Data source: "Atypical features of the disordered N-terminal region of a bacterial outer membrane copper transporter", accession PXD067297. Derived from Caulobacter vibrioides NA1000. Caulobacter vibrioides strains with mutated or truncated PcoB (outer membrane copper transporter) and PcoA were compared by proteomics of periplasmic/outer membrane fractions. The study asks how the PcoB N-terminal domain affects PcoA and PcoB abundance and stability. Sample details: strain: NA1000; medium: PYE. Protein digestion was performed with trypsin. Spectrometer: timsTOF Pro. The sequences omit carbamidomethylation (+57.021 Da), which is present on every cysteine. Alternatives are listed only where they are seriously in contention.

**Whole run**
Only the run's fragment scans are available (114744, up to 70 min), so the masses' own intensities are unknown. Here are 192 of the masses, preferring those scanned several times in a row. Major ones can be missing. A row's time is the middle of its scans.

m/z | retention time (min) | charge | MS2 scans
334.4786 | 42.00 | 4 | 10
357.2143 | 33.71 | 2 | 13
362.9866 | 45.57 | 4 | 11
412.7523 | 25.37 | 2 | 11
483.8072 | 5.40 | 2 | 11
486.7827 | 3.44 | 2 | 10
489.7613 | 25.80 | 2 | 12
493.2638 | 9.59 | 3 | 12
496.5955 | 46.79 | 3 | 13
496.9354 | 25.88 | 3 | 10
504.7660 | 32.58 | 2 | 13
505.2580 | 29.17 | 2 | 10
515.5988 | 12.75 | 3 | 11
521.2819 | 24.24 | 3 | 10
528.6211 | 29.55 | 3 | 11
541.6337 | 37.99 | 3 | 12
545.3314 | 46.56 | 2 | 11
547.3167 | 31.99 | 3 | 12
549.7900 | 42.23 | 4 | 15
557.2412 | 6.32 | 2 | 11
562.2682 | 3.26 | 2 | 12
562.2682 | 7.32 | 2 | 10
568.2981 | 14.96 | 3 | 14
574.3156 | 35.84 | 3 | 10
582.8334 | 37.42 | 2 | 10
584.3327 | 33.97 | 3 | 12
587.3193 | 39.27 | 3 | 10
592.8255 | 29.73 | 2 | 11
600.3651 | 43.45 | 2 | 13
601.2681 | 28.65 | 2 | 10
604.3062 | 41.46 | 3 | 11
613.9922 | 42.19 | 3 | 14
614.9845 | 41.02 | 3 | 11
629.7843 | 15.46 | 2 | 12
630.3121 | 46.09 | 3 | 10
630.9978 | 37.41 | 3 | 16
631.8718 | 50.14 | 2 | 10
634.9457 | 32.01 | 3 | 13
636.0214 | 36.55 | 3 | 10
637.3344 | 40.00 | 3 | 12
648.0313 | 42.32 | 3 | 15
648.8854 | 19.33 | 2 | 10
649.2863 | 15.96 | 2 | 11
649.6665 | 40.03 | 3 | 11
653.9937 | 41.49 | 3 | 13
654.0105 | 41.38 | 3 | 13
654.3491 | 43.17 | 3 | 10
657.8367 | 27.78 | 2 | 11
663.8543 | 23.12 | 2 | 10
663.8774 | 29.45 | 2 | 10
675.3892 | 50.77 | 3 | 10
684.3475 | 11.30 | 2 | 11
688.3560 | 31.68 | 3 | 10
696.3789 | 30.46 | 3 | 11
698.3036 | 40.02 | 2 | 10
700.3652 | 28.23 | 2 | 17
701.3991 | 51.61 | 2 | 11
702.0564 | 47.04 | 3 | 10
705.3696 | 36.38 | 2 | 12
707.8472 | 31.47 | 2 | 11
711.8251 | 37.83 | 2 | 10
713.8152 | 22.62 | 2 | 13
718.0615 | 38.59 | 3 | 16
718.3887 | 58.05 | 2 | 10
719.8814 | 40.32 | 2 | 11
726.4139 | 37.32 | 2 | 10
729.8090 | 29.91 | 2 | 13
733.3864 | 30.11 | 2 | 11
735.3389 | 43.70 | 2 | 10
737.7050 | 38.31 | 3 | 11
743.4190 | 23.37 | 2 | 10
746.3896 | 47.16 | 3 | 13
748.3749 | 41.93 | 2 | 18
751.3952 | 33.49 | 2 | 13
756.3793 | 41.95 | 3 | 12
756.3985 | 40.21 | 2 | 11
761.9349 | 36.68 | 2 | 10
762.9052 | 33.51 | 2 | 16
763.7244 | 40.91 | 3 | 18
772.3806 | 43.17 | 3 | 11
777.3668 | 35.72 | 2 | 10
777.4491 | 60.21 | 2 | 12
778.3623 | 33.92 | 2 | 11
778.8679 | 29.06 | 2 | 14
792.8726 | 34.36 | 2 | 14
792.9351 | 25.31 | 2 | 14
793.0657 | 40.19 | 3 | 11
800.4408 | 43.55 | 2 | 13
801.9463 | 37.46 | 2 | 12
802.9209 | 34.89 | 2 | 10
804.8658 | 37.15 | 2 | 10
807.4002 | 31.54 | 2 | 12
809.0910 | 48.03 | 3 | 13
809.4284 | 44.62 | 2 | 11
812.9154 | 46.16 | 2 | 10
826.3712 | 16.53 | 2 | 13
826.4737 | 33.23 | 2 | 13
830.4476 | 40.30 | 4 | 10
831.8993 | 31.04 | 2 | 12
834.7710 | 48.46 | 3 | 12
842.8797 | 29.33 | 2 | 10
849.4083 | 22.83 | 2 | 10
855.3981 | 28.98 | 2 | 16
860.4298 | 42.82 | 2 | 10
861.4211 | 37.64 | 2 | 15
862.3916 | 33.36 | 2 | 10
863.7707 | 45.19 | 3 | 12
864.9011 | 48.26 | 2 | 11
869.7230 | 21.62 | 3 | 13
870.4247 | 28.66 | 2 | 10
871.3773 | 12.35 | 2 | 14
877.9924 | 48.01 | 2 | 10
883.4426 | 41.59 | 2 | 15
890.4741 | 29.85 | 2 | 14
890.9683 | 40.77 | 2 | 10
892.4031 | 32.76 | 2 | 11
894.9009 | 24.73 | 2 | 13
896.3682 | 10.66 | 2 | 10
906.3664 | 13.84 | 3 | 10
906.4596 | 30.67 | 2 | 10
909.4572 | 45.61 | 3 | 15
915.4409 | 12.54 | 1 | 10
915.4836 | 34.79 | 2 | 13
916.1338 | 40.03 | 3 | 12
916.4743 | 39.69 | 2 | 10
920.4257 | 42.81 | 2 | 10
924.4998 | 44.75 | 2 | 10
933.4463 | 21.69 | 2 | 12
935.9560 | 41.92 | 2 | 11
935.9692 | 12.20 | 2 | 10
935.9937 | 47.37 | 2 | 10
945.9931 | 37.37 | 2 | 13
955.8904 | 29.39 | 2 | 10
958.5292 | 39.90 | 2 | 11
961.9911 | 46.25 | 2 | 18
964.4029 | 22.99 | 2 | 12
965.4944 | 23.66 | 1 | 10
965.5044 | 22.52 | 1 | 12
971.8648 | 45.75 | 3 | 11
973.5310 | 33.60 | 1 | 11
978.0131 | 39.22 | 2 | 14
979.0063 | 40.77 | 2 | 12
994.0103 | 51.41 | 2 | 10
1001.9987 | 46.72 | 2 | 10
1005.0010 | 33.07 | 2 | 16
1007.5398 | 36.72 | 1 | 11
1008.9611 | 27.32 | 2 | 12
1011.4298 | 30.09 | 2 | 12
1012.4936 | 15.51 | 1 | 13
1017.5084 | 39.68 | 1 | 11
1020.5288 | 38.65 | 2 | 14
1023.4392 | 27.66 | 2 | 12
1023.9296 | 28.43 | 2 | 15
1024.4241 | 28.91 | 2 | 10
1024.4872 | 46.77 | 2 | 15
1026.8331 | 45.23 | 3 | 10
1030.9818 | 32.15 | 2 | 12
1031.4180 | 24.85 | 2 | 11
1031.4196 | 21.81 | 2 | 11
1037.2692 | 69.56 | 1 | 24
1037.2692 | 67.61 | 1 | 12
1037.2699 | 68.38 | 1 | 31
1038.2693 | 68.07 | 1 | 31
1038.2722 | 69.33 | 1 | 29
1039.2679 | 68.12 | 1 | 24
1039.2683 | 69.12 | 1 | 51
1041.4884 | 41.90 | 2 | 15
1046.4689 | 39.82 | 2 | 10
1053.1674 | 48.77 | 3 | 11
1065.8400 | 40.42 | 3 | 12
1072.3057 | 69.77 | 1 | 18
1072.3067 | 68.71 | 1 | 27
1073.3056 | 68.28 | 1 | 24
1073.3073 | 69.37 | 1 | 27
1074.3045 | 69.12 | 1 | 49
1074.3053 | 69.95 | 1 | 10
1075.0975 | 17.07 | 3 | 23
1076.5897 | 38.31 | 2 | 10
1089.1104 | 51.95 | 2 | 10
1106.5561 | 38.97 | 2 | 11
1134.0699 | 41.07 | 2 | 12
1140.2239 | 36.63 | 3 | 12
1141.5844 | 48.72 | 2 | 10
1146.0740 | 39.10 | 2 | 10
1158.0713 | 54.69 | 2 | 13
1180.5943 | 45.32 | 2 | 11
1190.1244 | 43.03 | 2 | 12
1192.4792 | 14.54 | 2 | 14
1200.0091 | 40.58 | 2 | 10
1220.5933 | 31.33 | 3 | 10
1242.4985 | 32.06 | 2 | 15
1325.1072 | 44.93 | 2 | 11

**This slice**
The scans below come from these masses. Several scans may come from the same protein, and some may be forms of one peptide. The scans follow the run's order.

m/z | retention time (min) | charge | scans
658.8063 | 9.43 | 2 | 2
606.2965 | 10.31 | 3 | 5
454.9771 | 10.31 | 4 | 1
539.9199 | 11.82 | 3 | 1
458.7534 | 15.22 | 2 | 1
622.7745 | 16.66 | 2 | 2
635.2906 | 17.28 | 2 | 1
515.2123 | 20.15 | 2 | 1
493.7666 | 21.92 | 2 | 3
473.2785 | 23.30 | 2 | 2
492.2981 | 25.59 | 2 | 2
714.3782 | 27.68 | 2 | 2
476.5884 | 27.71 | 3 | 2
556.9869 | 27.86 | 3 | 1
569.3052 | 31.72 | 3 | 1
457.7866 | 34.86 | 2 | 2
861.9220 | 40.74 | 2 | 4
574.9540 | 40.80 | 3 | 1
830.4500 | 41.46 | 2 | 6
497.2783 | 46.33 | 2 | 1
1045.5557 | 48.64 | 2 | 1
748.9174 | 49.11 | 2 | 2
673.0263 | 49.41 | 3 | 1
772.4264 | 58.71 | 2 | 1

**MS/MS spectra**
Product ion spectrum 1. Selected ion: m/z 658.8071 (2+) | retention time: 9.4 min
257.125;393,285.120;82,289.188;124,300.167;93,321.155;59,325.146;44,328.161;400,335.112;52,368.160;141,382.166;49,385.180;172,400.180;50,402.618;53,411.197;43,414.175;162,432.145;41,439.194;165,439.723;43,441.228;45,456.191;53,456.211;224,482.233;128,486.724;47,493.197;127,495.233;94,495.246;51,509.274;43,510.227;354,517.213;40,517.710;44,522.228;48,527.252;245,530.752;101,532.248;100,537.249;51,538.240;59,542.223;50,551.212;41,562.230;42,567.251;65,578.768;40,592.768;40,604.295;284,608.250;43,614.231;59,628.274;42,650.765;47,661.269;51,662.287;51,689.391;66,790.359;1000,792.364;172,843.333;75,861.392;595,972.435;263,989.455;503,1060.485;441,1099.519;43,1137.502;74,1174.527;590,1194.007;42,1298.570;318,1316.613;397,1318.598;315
Assigned peaks:
  289.19 y3
  604.30 y6
  790.36 y8
  861.39 y9
  989.46 y10
  495.23 y10^2
  1060.49 y11
  530.75 y11^2
  1174.53 y12
  257.13 b3
  328.16 b4
  456.21 b5
  527.25 b6
  972.44 y10-17
  486.72 y10-17^2
  522.23 y11-17^2
  578.77 y12-18^2
  439.19 b5-17
  510.23 b6-17
  567.25 b7-17
  300.17 a4
  1316.61 prec
  385.18 ANAQ internal
ID: AANAQAGEDEAAAK (99%)

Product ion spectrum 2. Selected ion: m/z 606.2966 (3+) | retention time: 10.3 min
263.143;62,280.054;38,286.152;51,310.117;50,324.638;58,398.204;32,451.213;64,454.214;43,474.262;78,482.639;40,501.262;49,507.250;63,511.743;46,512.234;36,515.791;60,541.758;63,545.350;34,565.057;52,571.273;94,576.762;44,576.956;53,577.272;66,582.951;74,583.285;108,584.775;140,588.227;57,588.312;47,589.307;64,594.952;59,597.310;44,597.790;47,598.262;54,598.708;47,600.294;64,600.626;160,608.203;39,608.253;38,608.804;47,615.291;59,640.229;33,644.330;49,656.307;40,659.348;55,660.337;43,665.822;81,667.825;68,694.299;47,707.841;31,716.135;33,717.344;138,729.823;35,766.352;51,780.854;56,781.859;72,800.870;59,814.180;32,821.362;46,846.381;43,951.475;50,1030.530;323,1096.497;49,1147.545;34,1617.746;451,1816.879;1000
Assigned peaks:
  474.26 y4
  588.31 y5
  659.35 y6
  1030.53 y10
  608.80 y12^2
  665.82 y13^2
  780.85 y15^2
  1617.75 y16
  615.29 b13^2
  729.82 b15^2
  507.25 y10-17^2
  707.84 y14-17^2
  800.87 y16-17^2
  583.29 b6-18
  600.29 prec-18^3
  600.63 prec-17^3
  1816.88 prec
ID: AKGETNADAGDKANDAIR (99%)

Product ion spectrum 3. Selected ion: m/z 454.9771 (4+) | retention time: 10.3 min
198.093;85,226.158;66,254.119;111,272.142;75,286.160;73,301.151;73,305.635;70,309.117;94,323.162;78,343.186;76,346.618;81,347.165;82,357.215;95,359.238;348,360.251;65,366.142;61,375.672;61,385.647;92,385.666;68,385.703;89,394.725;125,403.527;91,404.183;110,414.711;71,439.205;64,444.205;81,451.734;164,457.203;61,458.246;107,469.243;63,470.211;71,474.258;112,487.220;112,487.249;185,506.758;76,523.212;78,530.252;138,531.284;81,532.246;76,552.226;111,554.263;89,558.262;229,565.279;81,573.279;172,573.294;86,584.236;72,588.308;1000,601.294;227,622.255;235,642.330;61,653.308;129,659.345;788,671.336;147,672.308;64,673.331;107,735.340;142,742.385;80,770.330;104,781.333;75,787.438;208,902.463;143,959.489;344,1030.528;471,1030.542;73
The same neutral mass as scan 2, at another charge and at about the same time. Recurring here: that scan's y5, y6 and y10.
Assigned peaks:
  359.24 y3
  588.31 y5
  659.35 y6
  787.44 y7
  902.46 y8
  451.73 y8^2
  959.49 y9
  1030.53 y10
  573.28 y11^2
  487.25 b5
  601.29 b6
  301.15 b6^2
  672.31 b14^2
  506.76 y10-18^2
  469.24 b5-18
  770.33 b8-17
  385.67 b8-17^2
  573.29 a6
ID: AKGETNADAGDKANDAIR (99%)

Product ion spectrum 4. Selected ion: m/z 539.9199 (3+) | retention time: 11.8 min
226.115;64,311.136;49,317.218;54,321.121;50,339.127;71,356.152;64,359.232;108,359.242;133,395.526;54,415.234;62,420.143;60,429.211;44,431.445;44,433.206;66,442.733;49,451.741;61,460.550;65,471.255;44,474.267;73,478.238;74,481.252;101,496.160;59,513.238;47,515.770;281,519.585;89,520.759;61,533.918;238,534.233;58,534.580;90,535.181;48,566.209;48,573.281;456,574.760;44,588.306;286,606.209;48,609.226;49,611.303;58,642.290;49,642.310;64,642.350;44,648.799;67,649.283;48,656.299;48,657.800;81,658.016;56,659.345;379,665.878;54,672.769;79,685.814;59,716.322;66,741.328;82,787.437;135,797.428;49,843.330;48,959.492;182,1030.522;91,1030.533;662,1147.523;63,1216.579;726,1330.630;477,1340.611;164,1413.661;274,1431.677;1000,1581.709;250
Compared with scan 2, this peptide measures about 199.13 Da lighter. The peaks in common include scan 2's y4, y5, y6 and y10.
Assigned peaks:
  359.24 y3
  474.27 y4
  588.31 y5
  659.35 y6
  787.44 y7
  451.74 y8^2
  959.49 y9
  1030.53 y10
  515.77 y10^2
  573.28 y11^2
  1216.58 y12
  1330.63 y13
  1431.68 y14
  642.31 y6-17
  442.73 y8-18^2
  1413.66 y14-18
  533.92 prec-18^3
  429.21 DKAN internal
ID: GETNADAGDKANDAIR (99%)

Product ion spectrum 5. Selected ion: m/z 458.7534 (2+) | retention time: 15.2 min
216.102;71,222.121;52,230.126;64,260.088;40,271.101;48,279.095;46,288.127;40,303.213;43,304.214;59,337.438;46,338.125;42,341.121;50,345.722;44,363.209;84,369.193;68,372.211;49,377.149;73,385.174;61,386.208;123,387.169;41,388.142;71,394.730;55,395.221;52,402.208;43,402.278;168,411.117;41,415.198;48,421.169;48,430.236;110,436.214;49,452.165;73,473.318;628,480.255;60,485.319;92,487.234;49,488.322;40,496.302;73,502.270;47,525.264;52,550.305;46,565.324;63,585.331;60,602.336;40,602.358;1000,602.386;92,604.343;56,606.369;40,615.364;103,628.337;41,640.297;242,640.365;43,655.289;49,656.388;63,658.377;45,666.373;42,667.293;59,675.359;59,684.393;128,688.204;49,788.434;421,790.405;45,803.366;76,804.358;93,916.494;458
Assigned peaks:
  303.21 y2
  402.28 y3
  473.32 y4
  602.36 y5
  788.43 y6
  430.24 y7^2
  585.33 y5-17
  386.21 y6-17^2
  916.49 prec
ID: GAWEAVKR (99%)

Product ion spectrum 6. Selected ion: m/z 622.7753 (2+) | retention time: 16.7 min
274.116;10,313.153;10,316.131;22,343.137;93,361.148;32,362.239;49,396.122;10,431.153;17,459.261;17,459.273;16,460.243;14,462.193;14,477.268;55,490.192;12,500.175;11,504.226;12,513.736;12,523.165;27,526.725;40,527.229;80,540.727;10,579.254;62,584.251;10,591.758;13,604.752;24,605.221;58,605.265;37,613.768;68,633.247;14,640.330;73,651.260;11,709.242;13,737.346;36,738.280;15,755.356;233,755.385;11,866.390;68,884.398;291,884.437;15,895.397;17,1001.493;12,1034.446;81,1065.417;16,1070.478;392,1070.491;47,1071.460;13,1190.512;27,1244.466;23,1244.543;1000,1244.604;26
Assigned peaks:
  362.24 y3
  477.27 y4
  640.33 y5
  755.36 y6
  884.40 y7
  1070.48 y8
  579.25 y9^2
  361.15 b3
  490.19 b4
  605.22 b5
  460.24 y4-17
  737.35 y6-18
  866.39 y7-18
  527.23 y8-17^2
  343.14 b3-18
  613.77 prec-18^2
  1244.54 prec
  274.12 SW internal
  316.13 WE internal
  431.15 WED internal
  523.17 EDYD internal
ID: SSWEDYDKSK (99%)

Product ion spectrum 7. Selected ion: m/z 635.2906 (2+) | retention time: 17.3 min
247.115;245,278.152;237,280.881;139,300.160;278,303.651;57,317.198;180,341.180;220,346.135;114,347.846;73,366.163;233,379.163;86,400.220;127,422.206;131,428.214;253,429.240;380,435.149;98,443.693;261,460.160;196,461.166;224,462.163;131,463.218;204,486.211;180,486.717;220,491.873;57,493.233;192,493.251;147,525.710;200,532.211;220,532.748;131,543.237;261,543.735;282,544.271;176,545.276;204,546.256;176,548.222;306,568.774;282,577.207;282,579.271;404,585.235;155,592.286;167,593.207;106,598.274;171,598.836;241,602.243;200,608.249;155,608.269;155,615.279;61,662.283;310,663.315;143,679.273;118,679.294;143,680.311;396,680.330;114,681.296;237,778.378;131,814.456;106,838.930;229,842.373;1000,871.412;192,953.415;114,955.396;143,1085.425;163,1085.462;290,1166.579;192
Assigned peaks:
  422.21 y3
  493.25 y4
  608.27 y5
  842.37 y7
  1085.46 y9
  543.24 y9^2
  300.16 b3
  428.21 b4
  544.27 y5-64
  662.28 y6-17
  778.38 y7-64
  953.42 y8-17
  400.22 a4
  543.74 y9^2 isotope
ID: ALDQYADAM[+15.9949]QK (99%)

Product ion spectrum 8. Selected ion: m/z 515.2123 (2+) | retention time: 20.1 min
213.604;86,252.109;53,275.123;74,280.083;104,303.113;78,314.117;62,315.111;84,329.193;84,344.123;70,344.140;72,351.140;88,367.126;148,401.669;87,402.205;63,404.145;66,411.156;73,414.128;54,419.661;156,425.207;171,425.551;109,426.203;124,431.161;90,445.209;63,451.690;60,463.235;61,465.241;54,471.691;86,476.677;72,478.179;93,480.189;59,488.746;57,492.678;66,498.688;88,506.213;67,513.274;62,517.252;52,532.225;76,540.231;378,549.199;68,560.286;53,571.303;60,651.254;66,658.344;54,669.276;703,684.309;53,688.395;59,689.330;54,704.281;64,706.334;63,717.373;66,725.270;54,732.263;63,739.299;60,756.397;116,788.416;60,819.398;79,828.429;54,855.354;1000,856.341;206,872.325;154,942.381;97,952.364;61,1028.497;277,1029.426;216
Compared with scan 6, the neutral mass is about 215.13 Da lighter. Moved by the same mass, divided by the ion's charge: that scan's y5 to 425.21 (y3 here), y6 to 540.23 (y4 here), y7 to 669.28 (y5 here), y8 to 855.35 (y6 here), y9^2 to 471.69 (y7^2 here).
Assigned peaks:
  425.21 y3
  540.23 y4
  669.28 y5
  855.35 y6
  942.38 y7
  471.69 y7^2
  651.25 y5-18
  419.66 y6-17^2
  506.21 prec-18^2
ID: SSWEDYDK (99%)

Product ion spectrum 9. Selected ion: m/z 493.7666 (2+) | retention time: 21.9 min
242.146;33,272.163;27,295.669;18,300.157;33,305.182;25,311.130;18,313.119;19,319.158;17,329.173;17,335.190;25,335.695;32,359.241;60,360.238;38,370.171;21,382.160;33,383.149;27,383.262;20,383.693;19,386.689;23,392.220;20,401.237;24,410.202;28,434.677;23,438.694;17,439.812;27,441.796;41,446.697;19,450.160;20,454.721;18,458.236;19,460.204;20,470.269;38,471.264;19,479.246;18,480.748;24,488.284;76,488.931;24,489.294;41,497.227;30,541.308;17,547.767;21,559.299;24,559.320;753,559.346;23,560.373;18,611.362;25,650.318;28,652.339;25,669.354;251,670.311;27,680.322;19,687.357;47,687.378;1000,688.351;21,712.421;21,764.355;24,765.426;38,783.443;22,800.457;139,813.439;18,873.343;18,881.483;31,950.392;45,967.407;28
Assigned peaks:
  359.24 y3
  488.28 y4
  559.32 y5
  687.38 y6
  800.46 y7
  300.16 b3
  470.27 y4-18
  471.26 y4-17
  541.31 y5-18
  335.19 y6-18^2
  783.44 y7-17
  392.22 y7-17^2
  410.20 b4-18
  272.16 a3
ID: DAIQAEAIR (99%)

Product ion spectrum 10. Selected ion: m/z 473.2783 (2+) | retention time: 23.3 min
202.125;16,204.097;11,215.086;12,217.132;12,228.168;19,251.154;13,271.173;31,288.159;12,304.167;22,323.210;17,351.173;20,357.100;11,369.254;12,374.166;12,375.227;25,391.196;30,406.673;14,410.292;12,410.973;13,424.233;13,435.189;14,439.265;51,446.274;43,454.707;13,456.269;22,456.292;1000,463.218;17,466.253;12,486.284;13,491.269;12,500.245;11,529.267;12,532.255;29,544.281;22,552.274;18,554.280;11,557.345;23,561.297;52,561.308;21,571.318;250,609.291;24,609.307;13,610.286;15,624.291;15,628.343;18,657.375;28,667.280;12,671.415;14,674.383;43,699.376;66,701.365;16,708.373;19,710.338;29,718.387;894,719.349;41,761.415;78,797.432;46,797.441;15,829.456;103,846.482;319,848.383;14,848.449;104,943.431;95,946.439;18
Assigned peaks:
  456.29 y4
  571.32 y5
  718.39 y6
  846.48 y7
  228.17 b2
  271.17 y2-17
  439.27 y4-17
  701.37 y6-17
  829.46 y7-17
  391.20 KFD internal
ID: VKFDPAIR (99%)
Likely co-fragmented peptide: VSSLDASLR, charge 2, m/z 474.26; its peaks: y4 446.27, y5 561.30, y6 674.38, y7 761.42, y8 848.45

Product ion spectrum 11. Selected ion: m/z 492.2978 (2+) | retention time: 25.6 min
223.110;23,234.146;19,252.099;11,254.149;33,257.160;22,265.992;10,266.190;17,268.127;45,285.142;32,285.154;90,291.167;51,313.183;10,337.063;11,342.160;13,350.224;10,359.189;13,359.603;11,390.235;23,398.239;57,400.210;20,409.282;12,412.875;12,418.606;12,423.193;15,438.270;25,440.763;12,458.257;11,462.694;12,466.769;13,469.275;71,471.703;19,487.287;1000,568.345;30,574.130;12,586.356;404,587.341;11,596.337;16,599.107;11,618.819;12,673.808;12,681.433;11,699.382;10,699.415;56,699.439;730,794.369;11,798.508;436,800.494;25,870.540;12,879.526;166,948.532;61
Assigned peaks:
  234.15 y2
  291.17 y3
  390.24 y4
  487.29 y5
  586.36 y6
  699.44 y7
  350.22 y7^2
  798.51 y8
  285.15 b3
  398.24 b4
  469.28 y5-18
  568.35 y6-18
  681.43 y7-18
  268.13 b3-17
  257.16 a3
  254.15 PVG internal
  409.28 VIVP internal
ID: NAVIVPVGSK (99%)

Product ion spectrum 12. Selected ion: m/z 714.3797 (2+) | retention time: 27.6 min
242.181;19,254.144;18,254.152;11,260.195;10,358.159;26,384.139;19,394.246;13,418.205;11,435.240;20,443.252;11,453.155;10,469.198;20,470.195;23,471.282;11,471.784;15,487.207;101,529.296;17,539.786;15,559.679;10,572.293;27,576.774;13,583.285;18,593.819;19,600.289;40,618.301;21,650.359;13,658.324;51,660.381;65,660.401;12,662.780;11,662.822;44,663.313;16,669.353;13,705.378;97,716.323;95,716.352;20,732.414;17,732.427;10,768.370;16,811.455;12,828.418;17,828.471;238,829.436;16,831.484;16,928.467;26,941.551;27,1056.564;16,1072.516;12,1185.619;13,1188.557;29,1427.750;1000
Assigned peaks:
  435.24 y3
  660.38 y5
  828.47 y7
  941.55 y8
  471.28 y8^2
  1056.56 y9
  1185.62 y10
  487.21 b4
  600.29 b5
  768.37 b7
  418.21 y3-17
  811.46 y7-17
  469.20 b4-18
  572.29 a5
  705.38 prec-18^2
  1427.75 prec
  358.16 LED internal
  394.25 PAPK internal
ID: ELEDLPAPKPYR (99%)

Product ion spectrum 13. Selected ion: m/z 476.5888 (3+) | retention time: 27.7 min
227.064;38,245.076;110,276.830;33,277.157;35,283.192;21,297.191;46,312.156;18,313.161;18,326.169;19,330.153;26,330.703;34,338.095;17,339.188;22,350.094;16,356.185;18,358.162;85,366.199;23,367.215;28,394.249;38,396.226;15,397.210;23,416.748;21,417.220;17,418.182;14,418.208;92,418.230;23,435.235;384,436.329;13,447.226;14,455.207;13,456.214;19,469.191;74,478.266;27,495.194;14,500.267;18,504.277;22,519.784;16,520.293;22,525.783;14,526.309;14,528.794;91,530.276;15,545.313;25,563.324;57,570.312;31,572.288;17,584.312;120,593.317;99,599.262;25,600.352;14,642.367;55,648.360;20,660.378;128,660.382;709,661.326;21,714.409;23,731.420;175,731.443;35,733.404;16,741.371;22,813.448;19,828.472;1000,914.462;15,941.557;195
Same neutral mass as scan 12, in a different charge state and at about the same time. Shared peaks include scan 12's y3, y5, y7 and y8.
Assigned peaks:
  435.24 y3
  563.32 y4
  660.38 y5
  731.42 y6
  828.47 y7
  941.56 y8
  528.79 y9^2
  593.32 y10^2
  418.21 y3-17
  584.31 y10-18^2
  469.19 b4-18
  227.06 ED-18 internal
  245.08 ED internal
  297.19 APK internal
  326.17 DLP internal
  358.16 LED internal
  397.21 DLPA internal
ID: ELEDLPAPKPYR (99%)

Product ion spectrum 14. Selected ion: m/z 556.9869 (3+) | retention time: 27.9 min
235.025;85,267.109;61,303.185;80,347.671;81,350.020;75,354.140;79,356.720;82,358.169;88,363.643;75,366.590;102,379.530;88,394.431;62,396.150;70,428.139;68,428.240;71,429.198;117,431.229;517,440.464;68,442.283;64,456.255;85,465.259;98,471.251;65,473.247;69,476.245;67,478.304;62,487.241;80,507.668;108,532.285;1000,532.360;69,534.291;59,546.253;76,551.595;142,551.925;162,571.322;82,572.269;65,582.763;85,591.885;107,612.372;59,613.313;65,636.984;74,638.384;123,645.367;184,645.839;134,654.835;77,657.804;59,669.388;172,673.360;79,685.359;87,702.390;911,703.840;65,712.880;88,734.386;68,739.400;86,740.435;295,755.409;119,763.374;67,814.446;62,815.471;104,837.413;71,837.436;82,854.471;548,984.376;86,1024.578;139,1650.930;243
Assigned peaks:
  431.23 y4
  532.29 y5
  645.37 y6
  702.39 y7
  815.47 y8
  465.26 y9^2
  612.37 b6
  669.39 b7
  740.44 b8
  854.47 b9
  1024.58 b11
  685.36 y7-17
  456.26 y9-18^2
  613.31 y13-18^2
  712.88 y15-17^2
  837.44 b9-17
  739.40 b16-17^2
  358.17 TQAG internal
ID: VKVVGEGANLGLTQAGR (99%)

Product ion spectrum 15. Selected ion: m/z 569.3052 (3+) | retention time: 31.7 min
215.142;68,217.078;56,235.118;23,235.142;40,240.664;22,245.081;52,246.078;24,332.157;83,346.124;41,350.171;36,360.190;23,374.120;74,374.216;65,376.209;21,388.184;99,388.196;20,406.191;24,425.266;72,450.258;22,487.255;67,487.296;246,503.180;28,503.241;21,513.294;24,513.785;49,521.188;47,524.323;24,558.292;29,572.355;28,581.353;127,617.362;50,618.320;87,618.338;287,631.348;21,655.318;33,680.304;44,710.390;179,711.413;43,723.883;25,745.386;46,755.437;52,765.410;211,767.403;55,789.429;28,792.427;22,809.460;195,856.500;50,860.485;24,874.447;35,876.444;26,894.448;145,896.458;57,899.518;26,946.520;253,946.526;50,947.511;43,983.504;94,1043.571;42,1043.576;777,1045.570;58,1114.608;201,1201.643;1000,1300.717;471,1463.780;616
Assigned peaks:
  425.27 y3
  524.32 y4
  581.35 y5
  710.39 y6
  809.46 y7
  946.52 y8
  1043.58 y9
  1114.61 y10
  1201.64 y11
  1300.72 y12
  1463.78 y13
  406.19 b3
  792.43 y7-17
  513.29 y9-18^2
  513.79 y9-17^2
  723.88 y13-17^2
  388.18 b3-18
  487.26 b4-18
  215.14 a2
  235.12 PH internal
  332.16 YVS-18 internal
  350.17 YVS internal
ID: EIYVSAPHVEGVHLR (99%)
Likely co-fragmented peptide: DEEFMLAQR, charge 2, m/z 569.76; its peaks: b3 374.12, y3 374.22, y4 487.30, b4 521.19, y5 618.34, y6 765.41, y7 894.45

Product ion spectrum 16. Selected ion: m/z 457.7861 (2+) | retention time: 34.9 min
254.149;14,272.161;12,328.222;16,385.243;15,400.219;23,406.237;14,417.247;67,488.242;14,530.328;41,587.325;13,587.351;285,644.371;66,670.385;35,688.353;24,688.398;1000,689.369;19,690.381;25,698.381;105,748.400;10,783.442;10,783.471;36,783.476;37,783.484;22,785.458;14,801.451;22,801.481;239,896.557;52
Assigned peaks:
  417.25 y3
  530.33 y4
  587.35 y5
  688.40 y6
  801.48 y7
  328.22 b3
  385.24 b4
  400.22 y3-17
  670.39 y6-18
  783.47 y7-18
  254.15 LTG-18 internal
  272.16 LTG internal
ID: ILTGILER (99%)

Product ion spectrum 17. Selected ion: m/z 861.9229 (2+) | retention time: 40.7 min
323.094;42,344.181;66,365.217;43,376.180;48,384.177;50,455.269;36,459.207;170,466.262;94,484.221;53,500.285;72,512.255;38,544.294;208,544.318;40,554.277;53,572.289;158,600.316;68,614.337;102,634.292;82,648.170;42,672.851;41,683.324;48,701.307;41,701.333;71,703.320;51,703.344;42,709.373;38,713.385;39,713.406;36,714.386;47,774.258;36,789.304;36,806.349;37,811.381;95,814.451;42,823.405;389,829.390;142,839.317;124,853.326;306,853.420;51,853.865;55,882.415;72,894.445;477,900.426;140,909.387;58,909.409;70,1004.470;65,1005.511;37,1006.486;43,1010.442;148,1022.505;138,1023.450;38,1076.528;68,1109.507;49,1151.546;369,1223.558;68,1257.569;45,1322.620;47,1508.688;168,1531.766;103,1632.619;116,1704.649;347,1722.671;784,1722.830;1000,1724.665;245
Assigned peaks:
  365.22 y3
  466.26 y4
  709.37 y6
  823.41 y8
  894.45 y9
  1022.51 y10
  1151.55 y11
  1508.69 y14
  344.18 b3
  459.21 b4
  572.29 b5
  701.33 b6
  829.39 b7
  900.43 b8
  1257.57 b12
  554.28 b5-18
  683.32 b6-18
  882.42 b8-18
  544.29 a5
  1722.83 prec
ID: TIEDIEQAGGGWTFAK (99%)

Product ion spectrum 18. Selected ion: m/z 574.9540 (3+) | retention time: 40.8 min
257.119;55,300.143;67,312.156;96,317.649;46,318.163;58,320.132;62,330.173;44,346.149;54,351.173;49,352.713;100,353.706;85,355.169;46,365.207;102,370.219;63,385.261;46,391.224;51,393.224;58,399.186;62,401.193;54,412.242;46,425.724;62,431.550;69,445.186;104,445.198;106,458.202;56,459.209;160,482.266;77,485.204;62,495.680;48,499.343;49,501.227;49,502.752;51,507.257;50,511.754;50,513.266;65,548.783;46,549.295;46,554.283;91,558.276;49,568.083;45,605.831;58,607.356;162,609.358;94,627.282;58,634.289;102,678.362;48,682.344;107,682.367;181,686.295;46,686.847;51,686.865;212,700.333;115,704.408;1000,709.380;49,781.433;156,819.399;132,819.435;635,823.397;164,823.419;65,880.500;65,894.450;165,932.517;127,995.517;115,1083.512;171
The same neutral mass as scan 17, in a different charge state and at about the same time. Recurring here: scan 17's b4, y6, y8 and y9.
Assigned peaks:
  709.38 y6
  823.42 y8
  894.45 y9
  511.75 y10^2
  459.21 b4
  318.16 y5-17^2
  502.75 y10-18^2
  554.28 b5-18
ID: TIEDIEQAGGGWTFAK (85%); alternatively GEYYLTDVVGLAHER with an M+1 precursor (5%)

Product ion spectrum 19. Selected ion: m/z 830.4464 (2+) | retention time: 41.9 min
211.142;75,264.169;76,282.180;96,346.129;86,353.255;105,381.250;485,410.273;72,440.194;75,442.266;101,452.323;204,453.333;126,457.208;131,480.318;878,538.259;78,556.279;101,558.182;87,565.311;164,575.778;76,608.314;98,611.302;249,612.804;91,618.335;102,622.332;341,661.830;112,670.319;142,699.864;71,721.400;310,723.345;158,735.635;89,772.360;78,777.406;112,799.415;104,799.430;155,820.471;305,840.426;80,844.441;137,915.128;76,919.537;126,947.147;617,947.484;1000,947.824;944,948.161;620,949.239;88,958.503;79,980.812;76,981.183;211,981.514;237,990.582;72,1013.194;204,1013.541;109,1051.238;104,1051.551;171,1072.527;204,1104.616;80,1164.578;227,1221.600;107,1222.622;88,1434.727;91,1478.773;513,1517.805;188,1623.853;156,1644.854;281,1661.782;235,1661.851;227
Assigned peaks:
  565.31 y5
  622.33 y6
  721.40 y7
  820.47 y8
  919.54 y9
  990.58 y10
  1104.62 y11
  1517.81 y16
  457.21 b6
  556.28 b7
  670.32 b8
  840.43 b10
  538.26 b7-18
  723.35 b9-18
ID: AAAGADVNAVVVGFTAAR (99%)

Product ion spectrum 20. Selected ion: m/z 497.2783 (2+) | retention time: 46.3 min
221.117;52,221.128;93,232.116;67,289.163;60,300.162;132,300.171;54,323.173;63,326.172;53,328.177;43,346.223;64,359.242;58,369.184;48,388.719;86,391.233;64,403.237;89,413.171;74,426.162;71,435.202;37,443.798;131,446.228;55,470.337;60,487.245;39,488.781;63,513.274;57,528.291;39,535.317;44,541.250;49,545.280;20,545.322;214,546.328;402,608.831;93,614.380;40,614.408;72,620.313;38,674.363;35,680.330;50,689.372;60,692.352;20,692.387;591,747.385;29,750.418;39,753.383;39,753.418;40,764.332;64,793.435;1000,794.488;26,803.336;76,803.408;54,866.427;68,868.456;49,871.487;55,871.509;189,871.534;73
Assigned peaks:
  359.24 y3
  545.32 y4
  692.39 y5
  793.44 y6
  528.29 y4-17
  435.20 TFW internal
ID: SLTFWLAR (98%)

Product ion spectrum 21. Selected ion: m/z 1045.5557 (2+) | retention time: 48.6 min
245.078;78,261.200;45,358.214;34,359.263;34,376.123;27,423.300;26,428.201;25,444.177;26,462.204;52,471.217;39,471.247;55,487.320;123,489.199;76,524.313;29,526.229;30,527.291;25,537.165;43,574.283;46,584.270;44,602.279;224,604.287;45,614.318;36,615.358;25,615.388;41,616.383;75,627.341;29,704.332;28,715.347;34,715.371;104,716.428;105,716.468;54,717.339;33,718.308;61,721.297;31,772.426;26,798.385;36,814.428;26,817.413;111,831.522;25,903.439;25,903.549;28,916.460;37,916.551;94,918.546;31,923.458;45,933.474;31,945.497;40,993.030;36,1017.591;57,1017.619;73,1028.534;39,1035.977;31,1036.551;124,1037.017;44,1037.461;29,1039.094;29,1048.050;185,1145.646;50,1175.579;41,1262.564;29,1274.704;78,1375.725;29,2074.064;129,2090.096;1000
Assigned peaks:
  359.26 y3
  487.32 y4
  615.39 y5
  716.43 y6
  916.55 y8
  1017.59 y9
  1145.65 y10
  1274.70 y11
  1375.73 y12
  471.25 b4
  602.28 b5
  715.37 b6
  923.46 y16-18^2
  584.27 b5-18
  1036.55 prec-18^2
  2090.10 prec
  489.20 IEDM internal
ID: LIEDMLTEQTSITQQVLK (99%)

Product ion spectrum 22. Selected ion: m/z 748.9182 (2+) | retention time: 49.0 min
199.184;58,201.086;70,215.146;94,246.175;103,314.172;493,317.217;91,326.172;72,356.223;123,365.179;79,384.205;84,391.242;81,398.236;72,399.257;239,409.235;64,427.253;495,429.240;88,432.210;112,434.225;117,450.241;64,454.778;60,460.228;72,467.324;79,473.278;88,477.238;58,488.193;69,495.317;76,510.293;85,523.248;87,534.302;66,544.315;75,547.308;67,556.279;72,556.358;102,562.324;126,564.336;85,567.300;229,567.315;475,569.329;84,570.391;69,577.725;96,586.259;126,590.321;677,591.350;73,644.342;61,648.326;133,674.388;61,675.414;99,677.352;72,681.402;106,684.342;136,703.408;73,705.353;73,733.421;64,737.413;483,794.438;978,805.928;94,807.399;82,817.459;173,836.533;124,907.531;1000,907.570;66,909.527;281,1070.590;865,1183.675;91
Assigned peaks:
  510.29 y4
  567.32 y5
  737.41 y7
  794.44 y8
  907.53 y9
  1070.59 y10
  1183.68 y11
  201.09 b2
  314.17 b3
  427.25 b4
  590.32 b5
  703.41 b6
  817.46 b8
  562.32 a5
ID: AELLYLGGIGTYVK (99%)

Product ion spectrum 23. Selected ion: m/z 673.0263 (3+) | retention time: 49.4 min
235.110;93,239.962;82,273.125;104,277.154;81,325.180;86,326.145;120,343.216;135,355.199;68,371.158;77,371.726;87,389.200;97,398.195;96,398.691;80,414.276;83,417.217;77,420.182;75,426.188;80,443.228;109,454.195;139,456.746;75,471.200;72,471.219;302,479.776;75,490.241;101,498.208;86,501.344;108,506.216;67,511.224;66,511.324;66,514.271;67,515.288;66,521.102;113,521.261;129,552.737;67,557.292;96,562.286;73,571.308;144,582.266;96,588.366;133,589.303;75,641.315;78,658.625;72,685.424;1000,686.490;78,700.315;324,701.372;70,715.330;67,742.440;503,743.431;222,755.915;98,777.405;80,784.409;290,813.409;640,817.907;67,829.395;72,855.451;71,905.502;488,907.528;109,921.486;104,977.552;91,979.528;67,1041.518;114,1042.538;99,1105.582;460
Assigned peaks:
  501.34 y5
  588.37 y6
  685.42 y7
  343.22 y7^2
  742.44 y8
  371.73 y8^2
  905.50 y9
  1105.58 y11
  471.22 b5
  700.32 b7
  813.41 b8
  1041.52 b10
  479.78 y10-18^2
  701.37 y14-17^2
  454.20 b5-17
  355.20 PSVA internal
ID: DAANVQTLVEAYGPSVAALK (99%)

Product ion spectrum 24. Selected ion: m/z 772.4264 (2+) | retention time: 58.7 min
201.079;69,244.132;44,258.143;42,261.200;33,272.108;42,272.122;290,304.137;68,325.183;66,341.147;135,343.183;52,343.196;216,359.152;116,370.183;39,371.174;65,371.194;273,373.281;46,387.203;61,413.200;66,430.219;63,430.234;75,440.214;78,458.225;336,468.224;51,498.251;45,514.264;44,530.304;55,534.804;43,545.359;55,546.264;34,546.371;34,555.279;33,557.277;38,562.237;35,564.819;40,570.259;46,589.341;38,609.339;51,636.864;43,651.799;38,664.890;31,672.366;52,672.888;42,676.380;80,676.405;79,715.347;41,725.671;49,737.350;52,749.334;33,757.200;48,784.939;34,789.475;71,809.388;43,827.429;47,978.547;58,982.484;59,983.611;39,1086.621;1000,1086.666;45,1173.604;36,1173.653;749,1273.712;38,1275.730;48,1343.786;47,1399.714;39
Assigned peaks:
  373.28 y3
  545.36 y5
  676.41 y6
  789.48 y7
  1086.62 y10
  1173.65 y11
  636.86 y12^2
  1343.79 y13
  272.12 b3
  371.19 b4
  458.23 b5
  555.28 b6
  534.80 y10-18^2
  440.21 b5-18
  737.35 b8-18
  244.13 a3
  343.20 a4
  258.14 AVS internal
ID: AEAVSPAELMTAILK (99%)

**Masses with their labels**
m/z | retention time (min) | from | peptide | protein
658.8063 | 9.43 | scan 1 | AANAQAGEDEAAAK | gdhZ
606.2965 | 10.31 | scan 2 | AKGETNADAGDKANDAIR | gdhZ
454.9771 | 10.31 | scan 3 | AKGETNADAGDKANDAIR | gdhZ
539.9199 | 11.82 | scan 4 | GETNADAGDKANDAIR | gdhZ
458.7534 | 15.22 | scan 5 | GAWEAVKR | gdhZ
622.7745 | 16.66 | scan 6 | SSWEDYDKSK | gdhZ
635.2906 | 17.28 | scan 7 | ALDQYADAM[+15.9949]QK | gdhZ
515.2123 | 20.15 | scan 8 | SSWEDYDK | gdhZ
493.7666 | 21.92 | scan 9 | DAIQAEAIR | gdhZ
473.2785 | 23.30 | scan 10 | VKFDPAIR | gdhZ
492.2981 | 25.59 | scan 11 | NAVIVPVGSK | gdhZ
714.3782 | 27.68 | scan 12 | ELEDLPAPKPYR | gdhZ
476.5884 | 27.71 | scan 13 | ELEDLPAPKPYR | gdhZ
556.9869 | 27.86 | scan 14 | VKVVGEGANLGLTQAGR | gdhZ
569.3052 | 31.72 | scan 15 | EIYVSAPHVEGVHLR | gdhZ
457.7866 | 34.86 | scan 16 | ILTGILER | gdhZ
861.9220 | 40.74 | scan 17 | TIEDIEQAGGGWTFAK | gdhZ
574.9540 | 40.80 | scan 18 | TIEDIEQAGGGWTFAK | gdhZ
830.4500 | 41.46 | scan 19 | AAAGADVNAVVVGFTAAR | gdhZ
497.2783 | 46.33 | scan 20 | SLTFWLAR | gdhZ
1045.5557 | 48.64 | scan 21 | LIEDMLTEQTSITQQVLK | gdhZ
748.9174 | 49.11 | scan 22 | AELLYLGGIGTYVK | gdhZ
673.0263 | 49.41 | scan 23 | DAANVQTLVEAYGPSVAALK | gdhZ
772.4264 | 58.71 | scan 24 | AEAVSPAELMTAILK | gdhZ

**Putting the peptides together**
- Scans 1, 2, 3, 4, 5, 6, 7, 8, 9, 10, 11, 12, 13, 14, 15, 16, 17, 18, 19, 20, 21, 22, 23 and 24: 21 peptides of NAD-specific glutamate dehydrogenase GdhZ (gdhZ, A0A0H3C571). These scans cover residues 693-700, 769-795, 828-837, 852-860, 947-954, 1026-1035, 1064-1078, 1081-1112, 1120-1136, 1168-1175, 1302-1312, 1342-1359, 1396-1403, 1408-1427, 1525-1542, 1544-1557 and 1577-1592 of its 1607 residues.